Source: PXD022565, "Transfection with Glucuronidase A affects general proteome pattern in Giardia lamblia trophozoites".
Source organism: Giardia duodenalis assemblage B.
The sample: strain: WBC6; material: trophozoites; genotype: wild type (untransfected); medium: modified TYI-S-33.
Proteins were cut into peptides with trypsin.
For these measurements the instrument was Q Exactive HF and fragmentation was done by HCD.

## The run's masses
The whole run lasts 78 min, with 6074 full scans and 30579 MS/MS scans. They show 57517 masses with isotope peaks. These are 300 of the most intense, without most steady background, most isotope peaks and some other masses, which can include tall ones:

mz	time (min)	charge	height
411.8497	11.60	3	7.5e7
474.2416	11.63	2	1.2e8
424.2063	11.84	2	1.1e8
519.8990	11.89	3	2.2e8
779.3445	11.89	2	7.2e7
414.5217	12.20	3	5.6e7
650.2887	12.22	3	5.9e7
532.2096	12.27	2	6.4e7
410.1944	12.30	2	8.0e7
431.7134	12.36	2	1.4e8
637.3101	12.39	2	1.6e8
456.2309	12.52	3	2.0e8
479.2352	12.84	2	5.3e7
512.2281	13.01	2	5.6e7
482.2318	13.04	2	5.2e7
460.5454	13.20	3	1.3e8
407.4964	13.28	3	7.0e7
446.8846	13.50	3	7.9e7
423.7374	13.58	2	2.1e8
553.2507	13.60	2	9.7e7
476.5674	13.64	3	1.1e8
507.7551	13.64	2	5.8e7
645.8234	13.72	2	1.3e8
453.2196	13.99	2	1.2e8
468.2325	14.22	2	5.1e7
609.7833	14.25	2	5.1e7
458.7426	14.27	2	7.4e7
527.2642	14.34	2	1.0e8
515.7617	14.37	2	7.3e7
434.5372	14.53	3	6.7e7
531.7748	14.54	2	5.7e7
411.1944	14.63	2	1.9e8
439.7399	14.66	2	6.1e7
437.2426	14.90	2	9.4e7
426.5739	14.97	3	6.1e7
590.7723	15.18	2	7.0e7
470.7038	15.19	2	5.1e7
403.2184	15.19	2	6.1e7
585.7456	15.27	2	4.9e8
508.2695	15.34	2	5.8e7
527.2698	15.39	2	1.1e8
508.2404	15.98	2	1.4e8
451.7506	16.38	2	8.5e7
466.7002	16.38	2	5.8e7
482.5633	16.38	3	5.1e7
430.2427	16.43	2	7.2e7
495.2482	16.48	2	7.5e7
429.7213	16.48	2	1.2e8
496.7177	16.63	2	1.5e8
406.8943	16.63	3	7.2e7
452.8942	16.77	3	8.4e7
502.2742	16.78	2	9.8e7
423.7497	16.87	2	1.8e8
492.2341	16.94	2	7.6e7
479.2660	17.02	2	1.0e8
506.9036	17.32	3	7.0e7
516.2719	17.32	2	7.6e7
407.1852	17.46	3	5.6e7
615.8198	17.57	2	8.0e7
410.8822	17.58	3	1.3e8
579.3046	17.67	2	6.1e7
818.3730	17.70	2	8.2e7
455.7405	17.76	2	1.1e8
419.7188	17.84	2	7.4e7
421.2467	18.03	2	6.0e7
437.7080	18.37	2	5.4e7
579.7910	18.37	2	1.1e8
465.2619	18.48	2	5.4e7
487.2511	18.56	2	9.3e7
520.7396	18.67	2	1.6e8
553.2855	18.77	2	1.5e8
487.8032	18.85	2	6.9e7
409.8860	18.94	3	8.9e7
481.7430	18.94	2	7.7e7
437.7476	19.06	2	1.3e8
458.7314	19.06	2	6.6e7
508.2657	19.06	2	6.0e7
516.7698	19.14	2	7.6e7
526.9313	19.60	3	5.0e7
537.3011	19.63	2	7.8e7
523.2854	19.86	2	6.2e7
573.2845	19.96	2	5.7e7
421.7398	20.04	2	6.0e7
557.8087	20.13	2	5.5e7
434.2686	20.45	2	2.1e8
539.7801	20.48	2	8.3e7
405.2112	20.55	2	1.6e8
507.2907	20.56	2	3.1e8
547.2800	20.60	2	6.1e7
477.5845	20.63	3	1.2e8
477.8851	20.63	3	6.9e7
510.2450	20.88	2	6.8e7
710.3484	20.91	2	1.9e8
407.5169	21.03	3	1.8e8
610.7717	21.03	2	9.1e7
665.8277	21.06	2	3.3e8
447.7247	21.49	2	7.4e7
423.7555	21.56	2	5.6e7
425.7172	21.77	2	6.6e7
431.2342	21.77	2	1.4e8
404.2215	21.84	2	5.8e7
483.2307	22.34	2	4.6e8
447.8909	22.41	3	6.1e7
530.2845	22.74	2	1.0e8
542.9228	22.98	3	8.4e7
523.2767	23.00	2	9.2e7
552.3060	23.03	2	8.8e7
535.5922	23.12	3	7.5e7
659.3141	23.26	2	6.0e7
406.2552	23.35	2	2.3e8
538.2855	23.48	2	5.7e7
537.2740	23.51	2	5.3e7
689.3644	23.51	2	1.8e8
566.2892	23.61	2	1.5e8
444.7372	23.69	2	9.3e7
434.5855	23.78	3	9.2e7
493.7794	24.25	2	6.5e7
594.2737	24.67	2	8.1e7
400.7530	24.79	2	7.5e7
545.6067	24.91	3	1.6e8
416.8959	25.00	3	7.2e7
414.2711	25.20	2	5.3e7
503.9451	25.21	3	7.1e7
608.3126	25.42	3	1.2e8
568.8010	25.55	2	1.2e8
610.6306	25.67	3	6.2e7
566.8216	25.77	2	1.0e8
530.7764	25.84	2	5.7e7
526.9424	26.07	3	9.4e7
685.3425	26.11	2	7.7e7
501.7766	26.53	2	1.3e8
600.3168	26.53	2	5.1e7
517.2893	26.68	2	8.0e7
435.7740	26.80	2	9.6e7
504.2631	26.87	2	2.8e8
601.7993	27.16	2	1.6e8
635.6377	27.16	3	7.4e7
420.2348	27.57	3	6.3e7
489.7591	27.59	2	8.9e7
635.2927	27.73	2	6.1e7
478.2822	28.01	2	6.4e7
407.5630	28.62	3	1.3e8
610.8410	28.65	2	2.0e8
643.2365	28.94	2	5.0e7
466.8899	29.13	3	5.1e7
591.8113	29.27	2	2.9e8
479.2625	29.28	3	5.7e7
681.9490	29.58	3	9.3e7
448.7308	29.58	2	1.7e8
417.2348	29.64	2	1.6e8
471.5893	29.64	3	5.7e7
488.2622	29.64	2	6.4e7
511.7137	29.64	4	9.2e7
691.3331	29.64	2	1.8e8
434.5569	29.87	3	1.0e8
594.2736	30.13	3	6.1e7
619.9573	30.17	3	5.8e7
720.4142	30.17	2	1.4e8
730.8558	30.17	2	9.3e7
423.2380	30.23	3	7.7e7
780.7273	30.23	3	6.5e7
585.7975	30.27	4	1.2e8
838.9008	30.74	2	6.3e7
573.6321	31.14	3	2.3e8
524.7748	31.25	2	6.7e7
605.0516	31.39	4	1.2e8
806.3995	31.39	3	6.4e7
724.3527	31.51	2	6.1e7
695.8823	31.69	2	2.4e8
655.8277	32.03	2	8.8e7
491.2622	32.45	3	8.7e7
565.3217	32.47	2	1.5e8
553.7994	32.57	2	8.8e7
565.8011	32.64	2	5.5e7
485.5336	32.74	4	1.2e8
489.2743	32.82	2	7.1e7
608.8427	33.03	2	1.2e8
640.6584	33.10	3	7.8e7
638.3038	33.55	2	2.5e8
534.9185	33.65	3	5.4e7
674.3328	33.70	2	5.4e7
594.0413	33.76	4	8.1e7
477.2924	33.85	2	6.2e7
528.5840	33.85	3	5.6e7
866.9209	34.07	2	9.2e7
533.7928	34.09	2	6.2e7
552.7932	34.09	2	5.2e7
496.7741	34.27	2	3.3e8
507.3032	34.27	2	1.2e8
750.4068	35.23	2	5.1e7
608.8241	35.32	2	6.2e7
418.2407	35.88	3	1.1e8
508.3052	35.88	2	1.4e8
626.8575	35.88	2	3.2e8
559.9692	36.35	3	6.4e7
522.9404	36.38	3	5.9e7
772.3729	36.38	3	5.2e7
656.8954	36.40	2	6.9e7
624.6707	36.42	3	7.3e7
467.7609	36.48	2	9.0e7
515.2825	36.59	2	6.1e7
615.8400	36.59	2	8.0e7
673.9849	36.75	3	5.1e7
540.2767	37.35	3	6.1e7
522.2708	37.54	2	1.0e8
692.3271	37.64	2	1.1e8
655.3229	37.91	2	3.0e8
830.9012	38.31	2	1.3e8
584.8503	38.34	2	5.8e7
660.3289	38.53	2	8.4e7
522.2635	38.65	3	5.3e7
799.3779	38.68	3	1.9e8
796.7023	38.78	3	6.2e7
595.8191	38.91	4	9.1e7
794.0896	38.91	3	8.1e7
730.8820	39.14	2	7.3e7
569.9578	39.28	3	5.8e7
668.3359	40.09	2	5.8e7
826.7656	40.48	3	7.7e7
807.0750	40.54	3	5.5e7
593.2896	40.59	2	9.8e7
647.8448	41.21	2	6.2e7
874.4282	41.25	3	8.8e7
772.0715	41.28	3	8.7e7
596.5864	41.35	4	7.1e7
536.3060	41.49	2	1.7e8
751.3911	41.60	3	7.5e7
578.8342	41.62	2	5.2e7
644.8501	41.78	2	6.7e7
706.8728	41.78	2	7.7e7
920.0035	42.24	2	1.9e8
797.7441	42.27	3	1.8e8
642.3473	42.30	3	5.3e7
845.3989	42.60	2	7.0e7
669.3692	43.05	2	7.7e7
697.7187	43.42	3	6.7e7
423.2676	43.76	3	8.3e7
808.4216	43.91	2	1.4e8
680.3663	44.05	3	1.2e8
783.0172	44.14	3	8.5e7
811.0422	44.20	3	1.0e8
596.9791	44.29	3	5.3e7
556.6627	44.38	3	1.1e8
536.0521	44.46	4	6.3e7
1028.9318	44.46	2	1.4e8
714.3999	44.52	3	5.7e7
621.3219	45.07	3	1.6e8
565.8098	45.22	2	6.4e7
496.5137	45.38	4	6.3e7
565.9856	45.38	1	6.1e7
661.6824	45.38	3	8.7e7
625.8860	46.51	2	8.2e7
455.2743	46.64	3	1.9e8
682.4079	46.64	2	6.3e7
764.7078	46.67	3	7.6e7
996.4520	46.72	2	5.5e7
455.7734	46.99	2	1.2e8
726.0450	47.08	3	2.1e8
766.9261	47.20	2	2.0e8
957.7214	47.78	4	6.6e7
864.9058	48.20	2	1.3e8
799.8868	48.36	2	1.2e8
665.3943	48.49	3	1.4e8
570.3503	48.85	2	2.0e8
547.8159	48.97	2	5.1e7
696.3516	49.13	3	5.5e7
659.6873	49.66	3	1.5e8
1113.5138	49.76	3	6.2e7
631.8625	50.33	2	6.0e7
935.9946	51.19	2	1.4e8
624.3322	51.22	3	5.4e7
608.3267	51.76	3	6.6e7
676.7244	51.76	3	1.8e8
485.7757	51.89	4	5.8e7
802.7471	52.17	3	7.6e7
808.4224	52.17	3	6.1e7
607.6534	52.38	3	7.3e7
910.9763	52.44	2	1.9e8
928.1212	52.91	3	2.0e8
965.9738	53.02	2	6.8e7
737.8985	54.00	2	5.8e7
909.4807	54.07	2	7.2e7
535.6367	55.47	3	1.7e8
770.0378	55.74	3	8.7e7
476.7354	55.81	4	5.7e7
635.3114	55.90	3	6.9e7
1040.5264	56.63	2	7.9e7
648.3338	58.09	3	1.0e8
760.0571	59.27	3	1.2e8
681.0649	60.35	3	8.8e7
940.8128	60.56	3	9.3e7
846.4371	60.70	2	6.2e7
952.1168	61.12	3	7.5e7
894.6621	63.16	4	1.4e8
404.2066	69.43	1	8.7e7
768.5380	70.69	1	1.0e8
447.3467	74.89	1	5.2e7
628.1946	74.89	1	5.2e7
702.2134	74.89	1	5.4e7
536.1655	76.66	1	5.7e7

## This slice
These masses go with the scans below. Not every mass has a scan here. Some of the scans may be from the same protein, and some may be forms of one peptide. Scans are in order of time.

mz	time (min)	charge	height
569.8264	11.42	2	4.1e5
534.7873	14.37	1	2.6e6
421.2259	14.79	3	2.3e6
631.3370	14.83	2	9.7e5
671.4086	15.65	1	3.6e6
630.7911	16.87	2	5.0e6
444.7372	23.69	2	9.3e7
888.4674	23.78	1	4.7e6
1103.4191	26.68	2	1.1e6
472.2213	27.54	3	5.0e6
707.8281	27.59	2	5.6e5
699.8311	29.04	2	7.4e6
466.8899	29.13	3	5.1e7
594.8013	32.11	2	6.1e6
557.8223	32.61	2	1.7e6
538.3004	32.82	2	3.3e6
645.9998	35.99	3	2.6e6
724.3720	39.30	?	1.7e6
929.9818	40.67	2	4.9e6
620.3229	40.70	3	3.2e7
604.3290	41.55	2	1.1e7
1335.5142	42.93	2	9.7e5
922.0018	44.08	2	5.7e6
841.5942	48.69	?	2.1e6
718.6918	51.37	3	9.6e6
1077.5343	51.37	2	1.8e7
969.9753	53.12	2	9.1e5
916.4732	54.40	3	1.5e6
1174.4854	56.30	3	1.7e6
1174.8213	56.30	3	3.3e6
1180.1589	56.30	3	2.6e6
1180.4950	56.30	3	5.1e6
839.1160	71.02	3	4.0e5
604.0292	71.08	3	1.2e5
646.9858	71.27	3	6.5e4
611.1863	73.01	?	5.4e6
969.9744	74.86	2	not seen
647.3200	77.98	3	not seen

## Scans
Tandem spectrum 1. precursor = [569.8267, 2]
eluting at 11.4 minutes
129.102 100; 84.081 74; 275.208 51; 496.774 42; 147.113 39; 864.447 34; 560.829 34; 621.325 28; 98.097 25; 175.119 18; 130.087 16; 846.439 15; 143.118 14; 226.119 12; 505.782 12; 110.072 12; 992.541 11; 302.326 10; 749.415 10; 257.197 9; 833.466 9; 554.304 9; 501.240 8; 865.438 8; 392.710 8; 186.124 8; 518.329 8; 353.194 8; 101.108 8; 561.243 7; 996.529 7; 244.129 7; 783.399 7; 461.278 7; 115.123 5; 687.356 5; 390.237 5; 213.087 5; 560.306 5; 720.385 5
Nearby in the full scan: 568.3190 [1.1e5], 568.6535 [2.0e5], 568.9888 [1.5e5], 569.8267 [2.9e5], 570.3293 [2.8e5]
Suggested sequence: [-17.0265]-QDLAPIKDKK - 90%
Matched peaks:
84.081,Imm-K-NH3
101.108,Imm-K
129.102,y1-H2O
130.087,y1-NH3
147.113,y1
244.129,int. KD
257.197,y2-H2O
275.208,y2
390.237,y3
496.774,b9²⁺
518.329,y4
621.325,b6
749.415,b7
846.439,b8-H2O
864.447,b8
992.541,b9

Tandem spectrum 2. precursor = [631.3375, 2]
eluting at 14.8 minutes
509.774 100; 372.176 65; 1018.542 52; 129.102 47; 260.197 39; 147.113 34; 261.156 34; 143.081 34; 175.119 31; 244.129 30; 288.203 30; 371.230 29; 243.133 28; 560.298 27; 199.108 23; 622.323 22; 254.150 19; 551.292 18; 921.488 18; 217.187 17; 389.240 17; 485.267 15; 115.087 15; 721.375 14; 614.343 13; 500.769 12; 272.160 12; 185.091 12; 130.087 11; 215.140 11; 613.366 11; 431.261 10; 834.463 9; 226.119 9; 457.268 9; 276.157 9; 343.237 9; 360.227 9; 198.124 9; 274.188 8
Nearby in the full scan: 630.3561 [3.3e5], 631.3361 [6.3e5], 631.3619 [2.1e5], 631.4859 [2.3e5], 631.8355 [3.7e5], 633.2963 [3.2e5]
Suggested sequence: AATPSLSEKTEK - 99%
Matched peaks:
115.087,a2
129.102,y1-H2O
130.087,y1-NH3
143.081,b2
147.113,y1
185.091,int. PS
199.108,int. TP
226.119,b3-H2O
244.129,b3
276.157,y2
500.769,y9-H2O²⁺
509.774,y9²⁺
551.292,y10-H2O²⁺
560.298,y10²⁺
721.375,y6
834.463,y7
921.488,y8
1018.542,y9

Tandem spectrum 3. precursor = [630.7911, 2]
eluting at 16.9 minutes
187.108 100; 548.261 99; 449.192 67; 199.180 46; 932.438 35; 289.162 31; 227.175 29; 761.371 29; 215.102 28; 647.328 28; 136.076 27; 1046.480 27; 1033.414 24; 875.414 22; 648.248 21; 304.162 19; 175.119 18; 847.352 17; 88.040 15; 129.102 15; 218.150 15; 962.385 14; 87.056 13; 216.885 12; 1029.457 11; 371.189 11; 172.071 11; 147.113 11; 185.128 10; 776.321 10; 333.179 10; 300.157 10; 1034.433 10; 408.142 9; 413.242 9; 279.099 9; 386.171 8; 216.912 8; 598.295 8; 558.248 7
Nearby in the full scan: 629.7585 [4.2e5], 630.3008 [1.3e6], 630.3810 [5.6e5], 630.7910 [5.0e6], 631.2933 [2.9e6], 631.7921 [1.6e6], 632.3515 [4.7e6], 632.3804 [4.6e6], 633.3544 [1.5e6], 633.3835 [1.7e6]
Suggested sequence: DVNGNNVVC[+57.0215]GGR - 99%
Matched peaks:
87.056,Imm-N
88.040,a1
172.071,int. NG
175.119,y1
187.108,a2
215.102,b2
289.162,y3
386.171,b4
449.192,y4
548.261,y5
647.328,y6
761.371,y7
875.414,y8
932.438,y9
1046.480,y10
Probably mixed in: LLADAQGGDDER (2+, m/z 630.30): b2 227.175, y2 304.162, b4 413.242, y7 776.321, y8 847.352, y9 962.385, y10 1033.414

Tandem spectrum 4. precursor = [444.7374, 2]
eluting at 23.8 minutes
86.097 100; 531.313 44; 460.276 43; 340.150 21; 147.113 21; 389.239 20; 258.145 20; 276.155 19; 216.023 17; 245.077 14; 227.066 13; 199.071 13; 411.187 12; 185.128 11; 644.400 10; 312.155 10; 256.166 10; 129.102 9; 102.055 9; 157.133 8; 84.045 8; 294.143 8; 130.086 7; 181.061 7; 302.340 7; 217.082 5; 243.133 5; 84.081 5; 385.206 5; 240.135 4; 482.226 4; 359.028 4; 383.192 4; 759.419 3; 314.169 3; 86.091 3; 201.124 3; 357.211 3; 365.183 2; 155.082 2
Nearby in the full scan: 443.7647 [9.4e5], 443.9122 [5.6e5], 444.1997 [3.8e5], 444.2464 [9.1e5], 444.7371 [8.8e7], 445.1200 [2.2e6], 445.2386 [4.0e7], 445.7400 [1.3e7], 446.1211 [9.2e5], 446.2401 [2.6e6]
Suggested sequence: EDLAALEK - 99%
Protein: Tubulin alpha chain (QR46_0176, A0A132P0L0)
Matched peaks:
84.045,Imm-E-H2O
84.081,Imm-K-NH3
86.097,Imm-L/I
102.055,a1
129.102,y1-H2O
130.086,y1-NH3
147.113,y1
157.133,int. LA-CO
185.128,int. LA
217.082,a2
227.066,b2-H2O
243.133,int. LE
245.077,b2
256.166,int. LAA
258.145,y2-H2O
276.155,y2
314.169,int. ALE
340.150,b3-H2O
385.206,int. AALE
389.239,y3
411.187,b4-H2O
460.276,y4
482.226,b5-H2O
531.313,y5
644.400,y6
759.419,y7

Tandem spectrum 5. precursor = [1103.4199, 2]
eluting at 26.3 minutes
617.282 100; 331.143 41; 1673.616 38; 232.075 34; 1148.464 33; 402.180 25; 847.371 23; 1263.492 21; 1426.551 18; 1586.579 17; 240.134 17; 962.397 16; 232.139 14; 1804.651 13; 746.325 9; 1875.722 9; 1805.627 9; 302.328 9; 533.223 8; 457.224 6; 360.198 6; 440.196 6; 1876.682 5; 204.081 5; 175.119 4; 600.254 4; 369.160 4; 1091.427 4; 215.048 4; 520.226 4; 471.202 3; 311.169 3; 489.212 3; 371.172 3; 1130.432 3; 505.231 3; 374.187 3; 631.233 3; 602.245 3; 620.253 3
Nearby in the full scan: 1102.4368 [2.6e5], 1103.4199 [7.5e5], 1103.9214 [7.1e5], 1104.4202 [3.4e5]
Suggested sequence: AC[+57.0215]VAMSC[+57.0215]YDGEDTEPC[+57.0215]QGR - 99%
Matched peaks:
175.119,y1
204.081,a2
232.075,b2
232.139,y2
331.143,b3
360.198,y3
374.187,a4
402.180,b4
520.226,y4
533.223,b5
600.254,y5-NH3
602.245,b6-H2O
617.282,y5
620.253,b6
746.325,y6
847.371,y7
962.397,y8
1148.464,y10
1263.492,y11
1426.551,y12
1586.579,y13
1673.616,y14
1804.651,y15

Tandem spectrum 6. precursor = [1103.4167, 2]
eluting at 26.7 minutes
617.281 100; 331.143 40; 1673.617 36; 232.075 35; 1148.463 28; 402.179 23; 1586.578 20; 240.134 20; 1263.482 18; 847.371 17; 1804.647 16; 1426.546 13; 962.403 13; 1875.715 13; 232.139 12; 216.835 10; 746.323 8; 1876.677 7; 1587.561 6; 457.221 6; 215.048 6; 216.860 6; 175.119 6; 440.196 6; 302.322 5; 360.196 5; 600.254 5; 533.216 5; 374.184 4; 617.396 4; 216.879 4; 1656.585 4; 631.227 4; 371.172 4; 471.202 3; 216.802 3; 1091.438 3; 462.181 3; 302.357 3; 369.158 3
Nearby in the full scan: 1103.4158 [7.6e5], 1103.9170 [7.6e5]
Same precursor as scan 5 and at about the same time. Recurring here: that scan's y7, y8, y10, y11, y12, y13, y14 and y15.
Suggested sequence: AC[+57.0215]VAMSC[+57.0215]YDGEDTEPC[+57.0215]QGR - 99%
Matched peaks:
175.119,y1
232.075,b2
232.139,y2
331.143,b3
360.196,y3
374.184,a4
402.179,b4
462.181,int. C[+57.0215]VAM
533.216,b5
600.254,y5-NH3
617.281,y5
746.323,y6
847.371,y7
962.403,y8
1091.438,y9
1148.463,y10
1263.482,y11
1426.546,y12
1586.578,y13
1656.585,y14-NH3
1673.617,y14
1804.647,y15

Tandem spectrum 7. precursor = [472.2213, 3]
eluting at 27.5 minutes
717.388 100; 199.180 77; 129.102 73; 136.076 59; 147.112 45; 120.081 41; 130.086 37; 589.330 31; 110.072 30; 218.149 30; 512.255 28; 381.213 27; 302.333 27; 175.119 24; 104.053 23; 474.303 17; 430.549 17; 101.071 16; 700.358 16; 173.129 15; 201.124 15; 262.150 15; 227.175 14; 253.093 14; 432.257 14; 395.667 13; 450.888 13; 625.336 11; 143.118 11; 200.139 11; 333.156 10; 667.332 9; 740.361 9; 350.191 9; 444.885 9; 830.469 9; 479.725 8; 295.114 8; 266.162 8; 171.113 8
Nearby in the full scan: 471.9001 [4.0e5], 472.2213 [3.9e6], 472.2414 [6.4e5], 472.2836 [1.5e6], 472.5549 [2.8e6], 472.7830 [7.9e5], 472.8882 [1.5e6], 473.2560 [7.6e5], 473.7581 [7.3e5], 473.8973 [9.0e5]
Suggested sequence: M[+15.9949]DHKFDLMYAK - 99%
Protein: Tubulin alpha chain (QR46_0176, A0A132P0L0)
Matched peaks:
104.053,Imm-M
110.072,Imm-H
120.081,Imm-F
129.102,y1-H2O
130.086,y1-NH3
136.076,Imm-Y
147.112,y1
200.139,y2-H2O
201.124,y2-NH3
218.149,y2
381.213,y3
395.667,b6²⁺
450.888,p-CH4SO³⁺
512.255,y4
625.336,y5
740.361,y6

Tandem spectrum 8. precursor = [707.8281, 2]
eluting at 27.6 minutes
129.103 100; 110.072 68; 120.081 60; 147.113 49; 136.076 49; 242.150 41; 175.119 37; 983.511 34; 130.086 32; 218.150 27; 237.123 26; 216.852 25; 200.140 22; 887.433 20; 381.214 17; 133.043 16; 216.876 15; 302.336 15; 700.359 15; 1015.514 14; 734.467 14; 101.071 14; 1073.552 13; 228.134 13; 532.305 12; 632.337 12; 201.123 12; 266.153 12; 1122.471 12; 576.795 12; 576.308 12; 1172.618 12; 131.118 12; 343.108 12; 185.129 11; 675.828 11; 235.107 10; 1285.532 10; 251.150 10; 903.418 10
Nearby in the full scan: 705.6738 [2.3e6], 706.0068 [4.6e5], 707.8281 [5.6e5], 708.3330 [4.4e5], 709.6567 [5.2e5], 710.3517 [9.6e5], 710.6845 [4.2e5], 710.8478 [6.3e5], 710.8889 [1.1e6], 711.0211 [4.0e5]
The same neutral mass as scan 7, at another charge and at about the same time. Shared peaks include scan 7's y1, y2 and y3.
Suggested sequence: M[+15.9949]DHKFDLMYAK - 99%
Protein: Tubulin alpha chain (QR46_0176, A0A132P0L0)
Matched peaks:
110.072,Imm-H
120.081,Imm-F
129.103,y1-H2O
130.086,y1-NH3
136.076,Imm-Y
147.113,y1
200.140,y2-H2O
201.123,y2-NH3
218.150,y2
235.107,int. YA
381.214,y3
576.795,y9²⁺
675.828,p-CH4SO²⁺
887.433,y7

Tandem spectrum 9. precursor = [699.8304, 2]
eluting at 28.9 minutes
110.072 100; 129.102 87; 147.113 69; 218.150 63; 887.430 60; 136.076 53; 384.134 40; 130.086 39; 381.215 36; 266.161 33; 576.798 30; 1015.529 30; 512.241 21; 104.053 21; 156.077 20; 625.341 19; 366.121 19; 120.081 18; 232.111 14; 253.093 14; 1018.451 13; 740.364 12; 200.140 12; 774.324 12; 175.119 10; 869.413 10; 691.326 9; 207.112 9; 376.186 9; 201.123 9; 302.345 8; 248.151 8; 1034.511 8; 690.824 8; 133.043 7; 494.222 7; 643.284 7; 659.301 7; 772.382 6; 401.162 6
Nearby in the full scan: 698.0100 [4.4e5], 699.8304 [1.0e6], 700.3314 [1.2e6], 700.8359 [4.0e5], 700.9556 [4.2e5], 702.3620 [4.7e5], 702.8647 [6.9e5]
Compared with scan 8, this peptide measures about 16.00 Da lighter. Shared peaks include scan 8's y1, y2, y3, y7 and y9²⁺.
Suggested sequence: MDHKFDLMYAK - 99%
Protein: Tubulin alpha chain (QR46_0176, A0A132P0L0)
Matched peaks:
104.053,Imm-M
110.072,Imm-H
120.081,Imm-F
129.102,y1-H2O
130.086,y1-NH3
136.076,Imm-Y
147.113,y1
200.140,y2-H2O
201.123,y2-NH3
218.150,y2
253.093,int. DH
266.161,int. HK
366.121,b3-H2O
376.186,int. FDL
381.215,y3
384.134,b3
494.222,b4-H2O
576.798,y9²⁺
625.341,y5
659.301,b5
690.824,p-H2O²⁺
691.326,p-H2O²⁺ isotope
740.364,y6
774.324,b6
887.430,y7
1015.529,y8
1018.451,b8

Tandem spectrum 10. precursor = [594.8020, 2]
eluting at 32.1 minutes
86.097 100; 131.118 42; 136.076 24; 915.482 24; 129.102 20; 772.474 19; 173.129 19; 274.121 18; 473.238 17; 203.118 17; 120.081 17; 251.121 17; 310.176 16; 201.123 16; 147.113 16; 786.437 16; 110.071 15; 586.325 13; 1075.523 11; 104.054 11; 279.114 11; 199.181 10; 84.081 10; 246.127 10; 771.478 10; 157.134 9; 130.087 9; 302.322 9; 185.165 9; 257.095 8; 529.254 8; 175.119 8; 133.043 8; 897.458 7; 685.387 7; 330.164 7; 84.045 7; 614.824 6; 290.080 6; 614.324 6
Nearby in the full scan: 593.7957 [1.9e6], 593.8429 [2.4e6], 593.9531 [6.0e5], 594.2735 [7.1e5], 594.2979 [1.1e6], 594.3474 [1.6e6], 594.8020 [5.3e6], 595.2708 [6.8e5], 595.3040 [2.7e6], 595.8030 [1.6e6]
Suggested sequence: LC[+57.0215]ETVLYYK - 99%
Matched peaks:
84.045,Imm-E-H2O
84.081,Imm-K-NH3
86.097,Imm-L/I
129.102,y1-H2O
130.087,y1-NH3
133.043,Imm-C(cam)
136.076,Imm-Y
147.113,y1
173.129,int. TV-CO
201.123,int. TV
246.127,a2
274.121,b2
290.080,int. C[+57.0215]E
310.176,y2
330.164,int. ETV
473.238,y3
529.254,y8-H2O²⁺
586.325,y4
685.387,y5
786.437,y6
915.482,y7

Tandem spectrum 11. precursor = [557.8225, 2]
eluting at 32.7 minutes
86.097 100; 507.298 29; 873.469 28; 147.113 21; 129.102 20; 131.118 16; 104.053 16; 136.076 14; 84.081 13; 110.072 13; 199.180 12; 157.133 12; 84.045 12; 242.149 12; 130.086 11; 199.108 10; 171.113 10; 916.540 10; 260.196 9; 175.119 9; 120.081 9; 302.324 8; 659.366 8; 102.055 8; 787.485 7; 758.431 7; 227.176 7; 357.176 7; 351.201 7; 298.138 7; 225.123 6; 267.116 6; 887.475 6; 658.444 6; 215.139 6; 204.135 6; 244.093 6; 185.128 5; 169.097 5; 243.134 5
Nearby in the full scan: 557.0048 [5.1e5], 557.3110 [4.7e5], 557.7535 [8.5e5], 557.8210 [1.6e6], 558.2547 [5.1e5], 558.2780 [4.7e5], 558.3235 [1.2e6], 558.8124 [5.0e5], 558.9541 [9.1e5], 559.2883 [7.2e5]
Suggested sequence: TPEETALILK - 99%
Matched peaks:
84.045,Imm-E-H2O
84.081,Imm-K-NH3
86.097,Imm-L/I
102.055,Imm-E
129.102,y1-H2O
130.086,y1-NH3
147.113,y1
157.133,int. AL-CO
171.113,a2
185.128,int. AL
199.108,b2
199.180,int. LI-CO
227.176,int. LI
260.196,y2
507.298,y9²⁺
658.444,y6
787.485,y7
916.540,y8

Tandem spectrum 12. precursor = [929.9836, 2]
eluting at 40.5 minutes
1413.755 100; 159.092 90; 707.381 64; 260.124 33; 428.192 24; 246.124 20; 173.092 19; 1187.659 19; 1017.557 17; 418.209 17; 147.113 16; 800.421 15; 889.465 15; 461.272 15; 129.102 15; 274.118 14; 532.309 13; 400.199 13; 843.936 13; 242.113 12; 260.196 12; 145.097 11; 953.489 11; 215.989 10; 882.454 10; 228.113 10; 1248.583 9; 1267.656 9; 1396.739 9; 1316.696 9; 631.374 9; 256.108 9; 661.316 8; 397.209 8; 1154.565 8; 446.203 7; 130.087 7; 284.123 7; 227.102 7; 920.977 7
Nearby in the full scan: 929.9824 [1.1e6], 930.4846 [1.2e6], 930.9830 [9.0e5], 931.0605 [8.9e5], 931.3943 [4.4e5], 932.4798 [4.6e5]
Suggested sequence: TASWPEGLKEEVASNLK - 99%
Matched peaks:
129.102,y1-H2O
130.087,y1-NH3
145.097,a2
147.113,y1
159.092,Imm-W
173.092,b2
227.102,int. PE
242.113,b3-H2O
246.124,int. SW-CO
256.108,int. SW-H2O
260.124,b3
260.196,y2
274.118,int. SW
284.123,int. PEG
397.209,int. PEGL
418.209,a4
428.192,b4-H2O
446.203,b4
461.272,y4
532.309,y5
631.374,y6
707.381,y13²⁺
800.421,y14²⁺
843.936,y15²⁺
889.465,y8
920.977,p-H2O²⁺
1017.557,y9
1187.659,y11
1316.696,y12
1396.739,y13-NH3
1413.755,y13

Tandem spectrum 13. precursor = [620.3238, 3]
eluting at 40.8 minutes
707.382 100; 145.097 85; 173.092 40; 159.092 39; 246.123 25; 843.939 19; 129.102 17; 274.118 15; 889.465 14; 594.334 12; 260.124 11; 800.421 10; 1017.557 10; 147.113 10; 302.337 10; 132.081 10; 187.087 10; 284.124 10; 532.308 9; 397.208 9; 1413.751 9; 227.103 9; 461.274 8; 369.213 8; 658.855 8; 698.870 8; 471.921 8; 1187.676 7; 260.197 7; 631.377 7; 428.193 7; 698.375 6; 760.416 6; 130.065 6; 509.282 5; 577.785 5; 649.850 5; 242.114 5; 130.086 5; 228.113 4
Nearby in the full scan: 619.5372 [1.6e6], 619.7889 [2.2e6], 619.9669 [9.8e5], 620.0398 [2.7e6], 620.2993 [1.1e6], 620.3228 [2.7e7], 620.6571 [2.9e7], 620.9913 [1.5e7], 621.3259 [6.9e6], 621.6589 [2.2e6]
The same neutral mass as scan 12, at another charge and at about the same time. Recurring here: that scan's y5, y6, y8, y9, y13, y13²⁺, y14²⁺ and y15²⁺.
Suggested sequence: TASWPEGLKEEVASNLK - 99%
Matched peaks:
129.102,y1-H2O
130.086,y1-NH3
145.097,a2
147.113,y1
159.092,Imm-W
173.092,b2
227.103,int. PE
242.114,b3-H2O
246.123,int. SW-CO
260.124,b3
260.197,y2
274.118,int. SW
284.124,int. PEG
397.208,int. PEGL
428.193,b4-H2O
461.274,y4
509.282,y9²⁺
532.308,y5
594.334,y11²⁺
631.377,y6
649.850,y12-H2O²⁺
658.855,y12²⁺
698.375,y13-H2O²⁺
698.870,y13-NH3²⁺
707.382,y13²⁺
760.416,y7
800.421,y14²⁺
843.939,y15²⁺
889.465,y8
1017.557,y9
1413.751,y13

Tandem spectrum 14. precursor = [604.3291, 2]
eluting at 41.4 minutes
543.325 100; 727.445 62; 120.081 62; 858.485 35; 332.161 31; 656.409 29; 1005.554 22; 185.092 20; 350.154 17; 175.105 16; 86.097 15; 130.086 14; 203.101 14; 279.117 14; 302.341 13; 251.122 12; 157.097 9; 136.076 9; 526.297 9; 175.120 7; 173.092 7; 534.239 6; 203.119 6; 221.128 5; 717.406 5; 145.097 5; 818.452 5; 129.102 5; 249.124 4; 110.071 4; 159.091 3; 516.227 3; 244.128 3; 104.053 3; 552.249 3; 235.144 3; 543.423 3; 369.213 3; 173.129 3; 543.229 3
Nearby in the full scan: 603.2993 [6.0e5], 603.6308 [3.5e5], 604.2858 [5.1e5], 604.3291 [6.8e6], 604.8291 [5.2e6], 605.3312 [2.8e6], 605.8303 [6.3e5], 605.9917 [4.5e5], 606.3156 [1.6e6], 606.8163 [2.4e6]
Suggested sequence: TTFMAIPASIR - 99%
Matched peaks:
86.097,Imm-L/I
104.053,Imm-M
120.081,Imm-F
175.105,a2
175.120,y1
185.092,b2-H2O
203.101,b2
221.128,int. TF-CO
249.124,int. TF
251.122,int. FM-CO
279.117,int. FM
332.161,b3-H2O
350.154,int. FMA
369.213,int. IPAS
526.297,y5-NH3
534.239,b5-H2O
543.325,y5
552.249,b5
656.409,y6
727.445,y7
858.485,y8
1005.554,y9

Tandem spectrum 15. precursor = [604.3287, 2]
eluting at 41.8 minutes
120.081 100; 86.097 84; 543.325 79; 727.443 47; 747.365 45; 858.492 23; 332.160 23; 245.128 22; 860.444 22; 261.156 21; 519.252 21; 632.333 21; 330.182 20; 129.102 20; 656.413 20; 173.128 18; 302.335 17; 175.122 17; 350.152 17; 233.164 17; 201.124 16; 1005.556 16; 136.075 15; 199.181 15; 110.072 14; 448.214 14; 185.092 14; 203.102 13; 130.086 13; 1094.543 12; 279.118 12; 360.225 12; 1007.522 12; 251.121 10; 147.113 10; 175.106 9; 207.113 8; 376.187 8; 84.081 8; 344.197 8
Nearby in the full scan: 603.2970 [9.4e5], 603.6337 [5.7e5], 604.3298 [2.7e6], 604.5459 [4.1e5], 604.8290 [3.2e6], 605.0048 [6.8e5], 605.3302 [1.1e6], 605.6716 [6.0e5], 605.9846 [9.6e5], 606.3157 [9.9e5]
Same precursor as scan 14 and at about the same time. Recurring here: that scan's b2, y1, y5, y6, y7, y8 and y9.
Suggested sequence: TTFMAIPASIR - 99%
Matched peaks:
86.097,Imm-L/I
120.081,Imm-F
173.128,int. SI-CO
175.106,a2
175.122,y1
185.092,b2-H2O
201.124,int. SI
203.102,b2
251.121,int. FM-CO
279.118,int. FM
332.160,b3-H2O
350.152,int. FMA
543.325,y5
656.413,y6
727.443,y7
858.492,y8
1005.556,y9

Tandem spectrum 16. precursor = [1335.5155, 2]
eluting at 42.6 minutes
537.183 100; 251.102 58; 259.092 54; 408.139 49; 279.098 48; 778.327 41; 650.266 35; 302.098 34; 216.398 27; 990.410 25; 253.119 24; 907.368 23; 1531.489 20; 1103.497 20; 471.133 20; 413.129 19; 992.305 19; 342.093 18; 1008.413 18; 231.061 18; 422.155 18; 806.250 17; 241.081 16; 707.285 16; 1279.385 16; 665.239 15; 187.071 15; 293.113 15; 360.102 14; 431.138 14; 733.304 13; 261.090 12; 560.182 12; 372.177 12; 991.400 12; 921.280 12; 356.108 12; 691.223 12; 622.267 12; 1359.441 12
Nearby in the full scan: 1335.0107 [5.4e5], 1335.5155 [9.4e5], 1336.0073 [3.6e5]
Suggested sequence: DYEEIGAETLGDGEGEDM[+15.9949]EEDDAY with an M+2 precursor - 90%
Protein: Tubulin alpha chain (QR46_0176, A0A132P0L0)
Matched peaks:
187.071,int. GE
231.061,int. DD
241.081,int. EE-H2O
251.102,a2
253.119,y2
259.092,int. EE
261.090,b2-H2O
279.098,b2
293.113,int. YE
302.098,int. DGE
342.093,int. EDD-H2O
360.102,int. EDD
372.177,int. EEI
408.139,b3
422.155,int. YEE
431.138,int. EGED
537.183,b4
650.266,b5
707.285,b6
778.327,b7
907.368,b8
990.410,b9-H2O
1008.413,b9
1103.497,b10-H2O

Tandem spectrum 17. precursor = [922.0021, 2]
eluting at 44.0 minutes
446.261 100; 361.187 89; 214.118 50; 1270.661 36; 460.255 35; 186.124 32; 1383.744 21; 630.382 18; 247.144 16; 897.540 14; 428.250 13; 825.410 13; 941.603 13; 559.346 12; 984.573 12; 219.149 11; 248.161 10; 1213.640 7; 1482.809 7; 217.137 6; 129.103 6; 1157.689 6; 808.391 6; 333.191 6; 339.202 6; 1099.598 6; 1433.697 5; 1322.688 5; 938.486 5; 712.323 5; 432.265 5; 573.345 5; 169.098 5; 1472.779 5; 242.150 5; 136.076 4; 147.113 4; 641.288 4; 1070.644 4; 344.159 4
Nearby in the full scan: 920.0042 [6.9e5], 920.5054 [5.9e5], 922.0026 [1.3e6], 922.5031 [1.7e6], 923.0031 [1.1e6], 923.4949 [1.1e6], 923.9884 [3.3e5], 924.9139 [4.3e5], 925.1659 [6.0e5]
Suggested sequence: NVFVIGNDSPAVAIPTTK - 99%
Matched peaks:
129.103,y1-H2O
147.113,y1
169.098,int. PA
186.124,a2
214.118,b2
219.149,int. VF-CO
242.150,int. AVA
247.144,int. VF
248.161,y2
333.191,a3
339.202,int. PAVA
344.159,b3-NH3
361.187,b3
428.250,y4-H2O
446.261,y4
460.255,b4
559.346,y5
573.345,b5
630.382,y6
897.540,y9
984.573,y10
1099.598,y11
1270.661,y13
1383.744,y14
1482.809,y15

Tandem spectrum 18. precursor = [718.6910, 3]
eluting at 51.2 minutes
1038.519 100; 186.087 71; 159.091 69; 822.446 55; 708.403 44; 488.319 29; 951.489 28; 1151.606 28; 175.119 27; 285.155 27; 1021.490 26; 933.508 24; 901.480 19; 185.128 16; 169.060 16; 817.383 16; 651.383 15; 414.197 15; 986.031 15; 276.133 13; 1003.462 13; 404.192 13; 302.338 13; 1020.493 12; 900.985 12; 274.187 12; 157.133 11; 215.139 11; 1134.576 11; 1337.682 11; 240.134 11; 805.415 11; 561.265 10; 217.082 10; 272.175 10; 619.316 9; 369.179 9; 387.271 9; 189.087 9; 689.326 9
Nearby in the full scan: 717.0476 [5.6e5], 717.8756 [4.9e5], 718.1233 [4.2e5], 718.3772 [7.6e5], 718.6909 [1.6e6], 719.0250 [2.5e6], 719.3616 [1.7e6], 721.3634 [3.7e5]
Suggested sequence: ANVEFQQWLSENGYTIVR - 99%
Matched peaks:
159.091,Imm-W
169.060,b2-NH3
175.119,y1
186.087,b2
189.087,int. SE-CO
215.139,int. TI
217.082,int. SE
274.187,y2
276.133,int. FQ
285.155,b3
387.271,y3
404.192,int. FQQ
414.197,b4
488.319,y4
561.265,b5
651.383,y5
689.326,b6
708.403,y6
805.415,y7-NH3
817.383,b7
822.446,y7
951.489,y8
1003.462,b8
1021.490,y9-NH3
1038.519,y9
1134.576,y10-NH3
1151.606,y10
1337.682,y11

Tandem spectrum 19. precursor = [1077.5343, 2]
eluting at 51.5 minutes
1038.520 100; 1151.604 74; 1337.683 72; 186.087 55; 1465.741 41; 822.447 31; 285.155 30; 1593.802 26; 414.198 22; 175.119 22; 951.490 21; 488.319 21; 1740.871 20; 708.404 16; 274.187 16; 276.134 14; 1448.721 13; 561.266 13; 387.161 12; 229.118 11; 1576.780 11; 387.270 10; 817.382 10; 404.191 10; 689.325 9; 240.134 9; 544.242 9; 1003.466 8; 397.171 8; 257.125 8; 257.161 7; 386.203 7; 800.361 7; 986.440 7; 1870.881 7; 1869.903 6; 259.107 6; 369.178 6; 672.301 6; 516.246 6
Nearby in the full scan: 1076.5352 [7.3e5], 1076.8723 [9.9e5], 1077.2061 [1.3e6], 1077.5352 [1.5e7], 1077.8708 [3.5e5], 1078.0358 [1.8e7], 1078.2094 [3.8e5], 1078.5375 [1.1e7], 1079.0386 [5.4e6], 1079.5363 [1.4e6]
Same neutral mass as scan 18, at another charge and at about the same time. Recurring here: that scan's y3, y4, y6, y7, y8, y9, y10 and y11.
Suggested sequence: ANVEFQQWLSENGYTIVR - 99%
Matched peaks:
175.119,y1
186.087,b2
229.118,int. VE
257.125,int. QQ
257.161,a3
274.187,y2
276.134,int. FQ
285.155,b3
386.203,a4
387.270,y3
397.171,b4-NH3
404.191,int. FQQ
414.198,b4
488.319,y4
516.246,int. WLSE
544.242,b5-NH3
561.266,b5
672.301,b6-NH3
689.325,b6
708.404,y6
800.361,b7-NH3
817.382,b7
822.447,y7
951.490,y8
986.440,b8-NH3
1003.466,b8
1038.520,y9
1151.604,y10
1337.683,y11
1448.721,y12-NH3
1465.741,y12
1576.780,y13-NH3
1593.802,y13
1740.871,y14
1869.903,y15

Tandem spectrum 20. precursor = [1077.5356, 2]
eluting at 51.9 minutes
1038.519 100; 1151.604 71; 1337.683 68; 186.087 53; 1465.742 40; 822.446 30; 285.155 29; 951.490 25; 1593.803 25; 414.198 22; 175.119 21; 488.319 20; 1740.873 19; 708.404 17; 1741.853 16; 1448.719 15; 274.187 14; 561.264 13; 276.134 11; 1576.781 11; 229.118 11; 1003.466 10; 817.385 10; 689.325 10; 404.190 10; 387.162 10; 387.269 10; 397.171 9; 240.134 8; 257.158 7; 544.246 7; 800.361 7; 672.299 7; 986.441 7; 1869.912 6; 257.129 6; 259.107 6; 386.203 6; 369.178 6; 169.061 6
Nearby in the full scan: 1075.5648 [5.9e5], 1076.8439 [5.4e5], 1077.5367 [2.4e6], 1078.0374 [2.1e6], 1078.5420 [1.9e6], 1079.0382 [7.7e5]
The same precursor as scan 19 and at about the same time. The peaks in common include scan 19's y8, y9, y10, y11, y12, y13, y14 and y15.
Suggested sequence: ANVEFQQWLSENGYTIVR - 99%
Matched peaks:
169.061,b2-NH3
175.119,y1
186.087,b2
229.118,int. VE
257.158,a3
274.187,y2
276.134,int. FQ
285.155,b3
386.203,a4
387.269,y3
397.171,b4-NH3
404.190,int. FQQ
414.198,b4
488.319,y4
544.246,b5-NH3
561.264,b5
672.299,b6-NH3
689.325,b6
708.404,y6
800.361,b7-NH3
817.385,b7
822.446,y7
951.490,y8
986.441,b8-NH3
1003.466,b8
1038.519,y9
1151.604,y10
1337.683,y11
1448.719,y12-NH3
1465.742,y12
1576.781,y13-NH3
1593.803,y13
1740.873,y14
1869.912,y15

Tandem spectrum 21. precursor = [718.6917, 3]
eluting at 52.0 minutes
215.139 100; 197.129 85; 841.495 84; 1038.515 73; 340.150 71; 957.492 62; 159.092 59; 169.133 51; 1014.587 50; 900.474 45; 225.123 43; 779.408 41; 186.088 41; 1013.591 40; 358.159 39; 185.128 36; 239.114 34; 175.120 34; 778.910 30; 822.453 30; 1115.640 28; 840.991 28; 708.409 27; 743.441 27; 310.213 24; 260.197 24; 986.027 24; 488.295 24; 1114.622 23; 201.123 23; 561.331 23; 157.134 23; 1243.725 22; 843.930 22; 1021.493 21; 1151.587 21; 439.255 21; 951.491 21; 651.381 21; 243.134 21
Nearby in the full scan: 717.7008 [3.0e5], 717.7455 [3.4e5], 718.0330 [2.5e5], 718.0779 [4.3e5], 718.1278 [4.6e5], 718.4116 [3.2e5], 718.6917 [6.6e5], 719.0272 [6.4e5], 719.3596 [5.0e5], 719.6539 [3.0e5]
The same neutral mass as scan 19, at another charge and at about the same time. The peaks in common include that scan's b2, y1, y6, y7, y8, y9 and y10.
Suggested sequence: ANVEFQQWLSENGYTIVR - 90%
Matched peaks:
159.092,Imm-W
175.120,y1
186.088,b2
651.381,y5
708.409,y6
822.453,y7
951.491,y8
1021.493,y9-NH3
1038.515,y9
1151.587,y10

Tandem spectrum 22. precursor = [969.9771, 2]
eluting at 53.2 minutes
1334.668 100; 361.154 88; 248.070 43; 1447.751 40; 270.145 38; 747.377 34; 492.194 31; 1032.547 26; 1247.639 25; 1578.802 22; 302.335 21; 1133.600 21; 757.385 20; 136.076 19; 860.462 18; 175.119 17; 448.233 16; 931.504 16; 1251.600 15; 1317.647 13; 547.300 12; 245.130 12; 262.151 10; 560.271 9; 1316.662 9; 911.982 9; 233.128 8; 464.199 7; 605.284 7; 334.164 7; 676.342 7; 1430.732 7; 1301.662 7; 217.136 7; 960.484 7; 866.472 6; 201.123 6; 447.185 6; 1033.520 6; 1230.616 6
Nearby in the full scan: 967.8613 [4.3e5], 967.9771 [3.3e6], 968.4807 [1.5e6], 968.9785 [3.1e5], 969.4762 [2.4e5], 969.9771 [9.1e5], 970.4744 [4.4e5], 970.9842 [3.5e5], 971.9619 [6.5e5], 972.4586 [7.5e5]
Suggested sequence: SC[+57.0215]LMISNTTAIAEVWSR - 99%
Protein: Tubulin alpha chain (QR46_0176, A0A132P0L0)
Matched peaks:
175.119,y1
201.123,int. IS
217.136,int. LM-CO
245.130,int. LM
248.070,b2
262.151,y2
361.154,b3
448.233,y3
464.199,a4
492.194,b4
547.300,y4
605.284,b5
676.342,y5
747.377,y6
860.462,y7
931.504,y8
1032.547,y9
1133.600,y10
1230.616,y11-NH3
1247.639,y11
1316.662,y12-H2O
1317.647,y12-NH3
1334.668,y12
1430.732,y13-NH3
1447.751,y13
1578.802,y14

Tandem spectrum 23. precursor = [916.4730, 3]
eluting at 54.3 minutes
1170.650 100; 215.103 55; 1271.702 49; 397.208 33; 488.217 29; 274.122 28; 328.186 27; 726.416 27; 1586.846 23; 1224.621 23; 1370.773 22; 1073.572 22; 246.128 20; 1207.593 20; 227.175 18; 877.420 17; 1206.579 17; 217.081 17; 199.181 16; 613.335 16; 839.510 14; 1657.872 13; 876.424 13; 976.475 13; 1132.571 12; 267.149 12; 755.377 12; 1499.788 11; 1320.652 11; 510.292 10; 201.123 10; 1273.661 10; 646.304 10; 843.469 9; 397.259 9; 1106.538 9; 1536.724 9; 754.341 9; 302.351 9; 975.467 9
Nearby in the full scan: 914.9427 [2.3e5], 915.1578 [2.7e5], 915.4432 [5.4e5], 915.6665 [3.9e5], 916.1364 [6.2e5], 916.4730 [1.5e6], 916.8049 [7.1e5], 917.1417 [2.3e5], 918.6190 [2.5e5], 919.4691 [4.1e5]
Suggested sequence: DVIC[+57.0215]ISTAAGTASEVTPYAILTDHIK with an M+1 precursor - 99%
Matched peaks:
199.181,int. IL-CO
201.123,int. IS
215.103,b2
217.081,int. SE
227.175,int. IL
246.128,int. IC[+57.0215]-CO
274.122,int. IC[+57.0215]
328.186,b3
397.259,y3
488.217,b4
613.335,y5
726.416,y6
839.510,y7
1073.572,y21²⁺
1170.650,y10
1271.702,y11
1370.773,y12
1499.788,y13
1586.846,y14
1657.872,y15

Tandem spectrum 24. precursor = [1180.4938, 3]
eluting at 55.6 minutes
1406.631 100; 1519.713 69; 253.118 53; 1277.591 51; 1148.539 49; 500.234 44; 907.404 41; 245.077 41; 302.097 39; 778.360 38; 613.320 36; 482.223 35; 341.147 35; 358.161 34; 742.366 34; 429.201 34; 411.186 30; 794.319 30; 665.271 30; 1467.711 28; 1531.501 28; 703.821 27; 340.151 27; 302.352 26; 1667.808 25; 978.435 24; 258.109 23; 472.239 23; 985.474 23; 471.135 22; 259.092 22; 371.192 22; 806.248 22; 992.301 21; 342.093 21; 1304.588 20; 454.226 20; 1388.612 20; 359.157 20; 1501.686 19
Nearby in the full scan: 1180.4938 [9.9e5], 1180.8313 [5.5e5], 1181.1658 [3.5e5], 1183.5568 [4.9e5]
Suggested sequence: EDLAALEKDYEEIGAETLGDGEGEDM[+15.9949]EEDDAY with an M+2 precursor - 90%
Protein: Tubulin alpha chain (QR46_0176, A0A132P0L0)
Matched peaks:
245.077,b2
253.118,y2
258.109,int. GAE
259.092,int. EE
302.097,int. DGE
340.151,b3-H2O
358.161,b3
359.157,int. GAET
371.192,int. DLAA
411.186,b4-H2O
429.201,b4
472.239,a5
482.223,b5-H2O
500.234,b5
613.320,b6
703.821,b12²⁺
742.366,b7
985.474,b9
1148.539,b10
1277.591,b11
1388.612,b12-H2O
1406.631,b12
1519.713,b13

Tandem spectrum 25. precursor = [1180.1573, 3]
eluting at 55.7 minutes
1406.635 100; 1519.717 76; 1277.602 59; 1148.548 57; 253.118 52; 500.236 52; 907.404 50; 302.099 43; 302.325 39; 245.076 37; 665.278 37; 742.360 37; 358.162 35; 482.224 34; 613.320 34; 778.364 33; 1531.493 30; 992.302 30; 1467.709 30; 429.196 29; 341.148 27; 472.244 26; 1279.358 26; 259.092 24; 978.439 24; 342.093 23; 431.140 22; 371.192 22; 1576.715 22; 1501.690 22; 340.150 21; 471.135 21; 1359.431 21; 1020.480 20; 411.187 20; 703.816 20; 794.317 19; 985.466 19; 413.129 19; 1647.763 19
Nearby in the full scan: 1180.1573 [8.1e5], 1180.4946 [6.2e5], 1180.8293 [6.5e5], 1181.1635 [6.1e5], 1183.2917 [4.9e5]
Suggested sequence: EDLAALEKDYEEIGAETLGDGEGEDM[+15.9949]EEDDAY with an M+1 precursor - 90%
Protein: Tubulin alpha chain (QR46_0176, A0A132P0L0)
Matched peaks:
245.076,b2
253.118,y2
259.092,int. EE
302.099,int. DGE
340.150,b3-H2O
358.162,b3
371.192,int. DLAA
411.187,b4-H2O
429.196,b4
431.140,int. EGED
482.224,b5-H2O
500.236,b5
613.320,b6
703.816,b12²⁺
742.360,b7
985.466,b9
1148.548,b10
1277.602,b11
1406.635,b12
1501.690,b13-H2O
1519.717,b13
1576.715,b14
1647.763,b15

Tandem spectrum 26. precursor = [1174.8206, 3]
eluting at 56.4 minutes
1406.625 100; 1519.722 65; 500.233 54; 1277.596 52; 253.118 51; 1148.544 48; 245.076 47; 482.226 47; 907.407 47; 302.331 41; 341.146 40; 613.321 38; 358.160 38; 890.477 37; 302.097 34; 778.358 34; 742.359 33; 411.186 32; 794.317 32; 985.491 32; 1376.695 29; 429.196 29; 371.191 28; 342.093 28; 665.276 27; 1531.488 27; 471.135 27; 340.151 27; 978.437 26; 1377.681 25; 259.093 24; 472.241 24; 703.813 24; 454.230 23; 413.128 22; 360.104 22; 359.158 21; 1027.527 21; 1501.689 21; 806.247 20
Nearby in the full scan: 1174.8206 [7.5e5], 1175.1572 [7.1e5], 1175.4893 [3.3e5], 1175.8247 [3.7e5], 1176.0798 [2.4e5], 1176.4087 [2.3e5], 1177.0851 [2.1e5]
Suggested sequence: EDLAALEKDYEEIGAETLGDGEGEDMEEDDAY with an M+1 precursor - 90%
Protein: Tubulin alpha chain (QR46_0176, A0A132P0L0)
Matched peaks:
245.076,b2
253.118,y2
259.093,int. EE
302.097,int. DGE
340.151,b3-H2O
342.093,int. EDD-H2O
358.160,b3
359.158,int. GAET
360.104,int. EDD
371.191,int. DLAA
411.186,b4-H2O
429.196,b4
472.241,a5
482.226,b5-H2O
500.233,b5
613.321,b6
703.813,b12²⁺
742.359,b7
985.491,b9
1148.544,b10
1277.596,b11
1406.625,b12
1501.689,b13-H2O
1519.722,b13
1531.488,y14

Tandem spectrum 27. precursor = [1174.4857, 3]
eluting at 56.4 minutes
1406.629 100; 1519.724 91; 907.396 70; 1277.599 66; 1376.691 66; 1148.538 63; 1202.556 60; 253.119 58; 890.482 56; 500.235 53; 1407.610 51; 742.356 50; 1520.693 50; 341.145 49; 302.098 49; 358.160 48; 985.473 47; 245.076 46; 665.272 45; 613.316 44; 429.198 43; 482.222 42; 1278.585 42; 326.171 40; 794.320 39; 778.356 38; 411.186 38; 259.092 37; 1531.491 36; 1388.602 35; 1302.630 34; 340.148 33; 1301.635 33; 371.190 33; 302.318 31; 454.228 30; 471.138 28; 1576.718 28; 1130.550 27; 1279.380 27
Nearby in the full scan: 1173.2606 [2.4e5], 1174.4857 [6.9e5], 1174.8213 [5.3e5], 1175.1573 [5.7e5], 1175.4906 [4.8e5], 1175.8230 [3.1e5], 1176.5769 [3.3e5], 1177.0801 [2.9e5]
Suggested sequence: EDLAALEKDYEEIGAETLGDGEGEDMEEDDAY - 90%
Protein: Tubulin alpha chain (QR46_0176, A0A132P0L0)
Matched peaks:
245.076,b2
253.119,y2
259.092,int. EE
302.098,int. DGE
340.148,b3-H2O
358.160,b3
371.190,int. DLAA
411.186,b4-H2O
429.198,b4
482.222,b5-H2O
500.235,b5
613.316,b6
742.356,b7
985.473,b9
1130.550,b10-H2O
1148.538,b10
1277.599,b11
1388.602,b12-H2O
1406.629,b12
1519.724,b13
1531.491,y14
1576.718,b14

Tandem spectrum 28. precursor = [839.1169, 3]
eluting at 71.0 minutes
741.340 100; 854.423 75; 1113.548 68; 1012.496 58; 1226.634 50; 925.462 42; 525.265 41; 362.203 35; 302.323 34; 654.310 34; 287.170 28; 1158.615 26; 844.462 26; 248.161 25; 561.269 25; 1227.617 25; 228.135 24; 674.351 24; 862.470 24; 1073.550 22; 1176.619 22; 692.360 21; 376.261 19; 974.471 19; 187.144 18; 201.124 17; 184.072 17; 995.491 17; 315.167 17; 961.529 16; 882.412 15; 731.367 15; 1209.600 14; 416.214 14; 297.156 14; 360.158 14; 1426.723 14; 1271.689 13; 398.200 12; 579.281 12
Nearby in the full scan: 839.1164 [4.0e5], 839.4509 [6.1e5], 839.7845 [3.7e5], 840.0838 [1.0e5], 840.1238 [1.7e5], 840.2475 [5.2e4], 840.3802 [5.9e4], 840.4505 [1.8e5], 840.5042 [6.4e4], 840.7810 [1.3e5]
Suggested sequence: GSGLTYLGIVQSILTSALSEYNTK - 99%
Matched peaks:
184.072,b3-H2O
201.124,int. SI
228.135,int. VQ
248.161,y2
287.170,a4
297.156,b4-H2O
315.167,b4
362.203,y3
398.200,b5-H2O
416.214,b5
525.265,y4
561.269,b6-H2O
579.281,b6
654.310,y5
674.351,b7-H2O
692.360,b7
731.367,b8-H2O
741.340,y6
844.462,b9-H2O
854.423,y7
862.470,b9
925.462,y8
961.529,b10
1012.496,y9
1113.548,y10
1158.615,b12-H2O
1176.619,b12
1209.600,y11-NH3
1226.634,y11
1271.689,b13-H2O
1426.723,y13

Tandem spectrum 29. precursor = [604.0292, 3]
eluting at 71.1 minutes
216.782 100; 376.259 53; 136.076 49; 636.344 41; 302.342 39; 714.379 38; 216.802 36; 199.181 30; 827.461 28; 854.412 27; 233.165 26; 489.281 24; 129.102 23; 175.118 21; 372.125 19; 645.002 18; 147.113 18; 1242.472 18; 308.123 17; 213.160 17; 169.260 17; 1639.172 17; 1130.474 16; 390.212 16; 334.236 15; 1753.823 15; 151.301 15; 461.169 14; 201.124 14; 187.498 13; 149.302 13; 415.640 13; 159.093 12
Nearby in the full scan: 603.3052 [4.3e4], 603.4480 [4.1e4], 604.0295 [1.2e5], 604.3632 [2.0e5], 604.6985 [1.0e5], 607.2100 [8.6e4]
Suggested sequence: no confident match

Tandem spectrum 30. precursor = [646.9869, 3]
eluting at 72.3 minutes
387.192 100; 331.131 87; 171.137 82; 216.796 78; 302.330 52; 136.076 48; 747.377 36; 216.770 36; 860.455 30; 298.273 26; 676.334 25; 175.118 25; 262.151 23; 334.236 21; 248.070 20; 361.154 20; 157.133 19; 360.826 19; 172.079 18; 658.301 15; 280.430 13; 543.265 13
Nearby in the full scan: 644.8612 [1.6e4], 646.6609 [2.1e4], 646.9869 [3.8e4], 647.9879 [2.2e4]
Same neutral mass as scan 22, in a different charge state, but 19 min later. Shared peaks include scan 22's b2, b3, y1, y2, y5, y6 and y7.
Suggested sequence: SC[+57.0215]LMISNTTAIAEVWSR - 90%
Protein: Tubulin alpha chain (QR46_0176, A0A132P0L0)
Matched peaks:
175.118,y1
248.070,b2
262.151,y2
361.154,b3
676.334,y5
747.377,y6
860.455,y7

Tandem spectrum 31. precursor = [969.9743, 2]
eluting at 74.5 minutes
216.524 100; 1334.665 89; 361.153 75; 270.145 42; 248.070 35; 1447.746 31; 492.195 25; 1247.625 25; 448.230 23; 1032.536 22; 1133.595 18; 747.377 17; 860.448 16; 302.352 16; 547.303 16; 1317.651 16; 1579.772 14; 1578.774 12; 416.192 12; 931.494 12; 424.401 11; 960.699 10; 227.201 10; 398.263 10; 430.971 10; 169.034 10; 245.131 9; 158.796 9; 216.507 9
The same neutral mass as scan 30, at another charge, but 2 min later. The peaks in common include scan 30's b2, b3, y6 and y7.
Suggested sequence: SC[+57.0215]LMISNTTAIAEVWSR - 99%
Protein: Tubulin alpha chain (QR46_0176, A0A132P0L0)
Matched peaks:
245.131,int. LM
248.070,b2
361.153,b3
448.230,y3
492.195,b4
547.303,y4
747.377,y6
860.448,y7
931.494,y8
1032.536,y9
1133.595,y10
1247.625,y11
1317.651,y12-NH3
1334.665,y12
1447.746,y13
1578.774,y14
1579.772,y14 isotope

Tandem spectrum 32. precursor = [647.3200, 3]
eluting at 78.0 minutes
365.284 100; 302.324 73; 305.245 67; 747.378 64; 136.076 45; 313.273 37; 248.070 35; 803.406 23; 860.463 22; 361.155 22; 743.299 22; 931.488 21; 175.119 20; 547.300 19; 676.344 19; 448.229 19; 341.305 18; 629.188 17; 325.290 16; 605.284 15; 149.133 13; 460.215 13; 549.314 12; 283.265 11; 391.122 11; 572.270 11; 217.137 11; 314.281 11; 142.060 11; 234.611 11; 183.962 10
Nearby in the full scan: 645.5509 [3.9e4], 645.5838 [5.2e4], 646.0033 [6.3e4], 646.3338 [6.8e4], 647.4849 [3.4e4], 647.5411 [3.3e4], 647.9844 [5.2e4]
Suggested sequence: SC[+57.0215]LMISNTTAIAEVWSR with an M+1 precursor - 98%
Protein: Tubulin alpha chain (QR46_0176, A0A132P0L0)
Matched peaks:
175.119,y1
248.070,b2
361.155,b3
448.229,y3
547.300,y4
605.284,b5
676.344,y5
747.378,y6
860.463,y7

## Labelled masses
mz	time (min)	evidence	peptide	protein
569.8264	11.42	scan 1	[-17.0265]-QDLAPIKDKK	-
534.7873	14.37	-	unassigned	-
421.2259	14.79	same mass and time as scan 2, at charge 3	AATPSLSEKTEK	-
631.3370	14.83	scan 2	AATPSLSEKTEK	-
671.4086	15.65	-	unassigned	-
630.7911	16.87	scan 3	DVNGNNVVC[+57.0215]GGR	-
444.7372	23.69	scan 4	EDLAALEK	Tubulin alpha chain (A0A132P0L0)
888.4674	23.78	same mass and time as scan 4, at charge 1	EDLAALEK	Tubulin alpha chain (A0A132P0L0)
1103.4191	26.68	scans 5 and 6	AC[+57.0215]VAMSC[+57.0215]YDGEDTEPC[+57.0215]QGR	-
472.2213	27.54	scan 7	M[+15.9949]DHKFDLMYAK	Tubulin alpha chain (A0A132P0L0)
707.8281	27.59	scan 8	M[+15.9949]DHKFDLMYAK	Tubulin alpha chain (A0A132P0L0)
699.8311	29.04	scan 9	MDHKFDLMYAK	Tubulin alpha chain (A0A132P0L0)
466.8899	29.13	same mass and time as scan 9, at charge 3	MDHKFDLMYAK	Tubulin alpha chain (A0A132P0L0)
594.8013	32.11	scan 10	LC[+57.0215]ETVLYYK	-
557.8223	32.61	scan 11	TPEETALILK	-
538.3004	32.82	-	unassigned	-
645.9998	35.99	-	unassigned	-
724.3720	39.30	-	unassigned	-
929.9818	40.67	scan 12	TASWPEGLKEEVASNLK	-
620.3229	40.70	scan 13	TASWPEGLKEEVASNLK	-
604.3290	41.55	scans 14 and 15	TTFMAIPASIR	-
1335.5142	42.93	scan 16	DYEEIGAETLGDGEGEDM[+15.9949]EEDDAY with an M+2 precursor	Tubulin alpha chain (A0A132P0L0)
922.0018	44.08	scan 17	NVFVIGNDSPAVAIPTTK	-
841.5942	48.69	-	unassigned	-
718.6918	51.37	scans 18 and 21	ANVEFQQWLSENGYTIVR	-
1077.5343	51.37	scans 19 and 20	ANVEFQQWLSENGYTIVR	-
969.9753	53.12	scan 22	SC[+57.0215]LMISNTTAIAEVWSR	Tubulin alpha chain (A0A132P0L0)
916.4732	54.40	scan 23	DVIC[+57.0215]ISTAAGTASEVTPYAILTDHIK with an M+1 precursor	-
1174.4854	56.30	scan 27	EDLAALEKDYEEIGAETLGDGEGEDMEEDDAY	Tubulin alpha chain (A0A132P0L0)
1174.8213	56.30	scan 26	EDLAALEKDYEEIGAETLGDGEGEDMEEDDAY with an M+1 precursor	Tubulin alpha chain (A0A132P0L0)
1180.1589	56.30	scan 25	EDLAALEKDYEEIGAETLGDGEGEDM[+15.9949]EEDDAY with an M+1 precursor	Tubulin alpha chain (A0A132P0L0)
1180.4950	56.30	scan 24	EDLAALEKDYEEIGAETLGDGEGEDM[+15.9949]EEDDAY with an M+2 precursor	Tubulin alpha chain (A0A132P0L0)
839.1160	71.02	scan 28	GSGLTYLGIVQSILTSALSEYNTK	-
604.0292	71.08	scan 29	unassigned	-
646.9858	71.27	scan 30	SC[+57.0215]LMISNTTAIAEVWSR	Tubulin alpha chain (A0A132P0L0)
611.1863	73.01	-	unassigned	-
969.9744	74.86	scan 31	SC[+57.0215]LMISNTTAIAEVWSR	Tubulin alpha chain (A0A132P0L0)
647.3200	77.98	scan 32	SC[+57.0215]LMISNTTAIAEVWSR with an M+1 precursor	Tubulin alpha chain (A0A132P0L0)

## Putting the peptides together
- Scans 4, 7, 8, 9, 16, 22, 24, 25, 26, 27, 30, 31 and 32: 5 peptides of Tubulin alpha chain (QR46_0176, A0A132P0L0). These scans cover residues 381-408 and 430-461 of its 461 residues.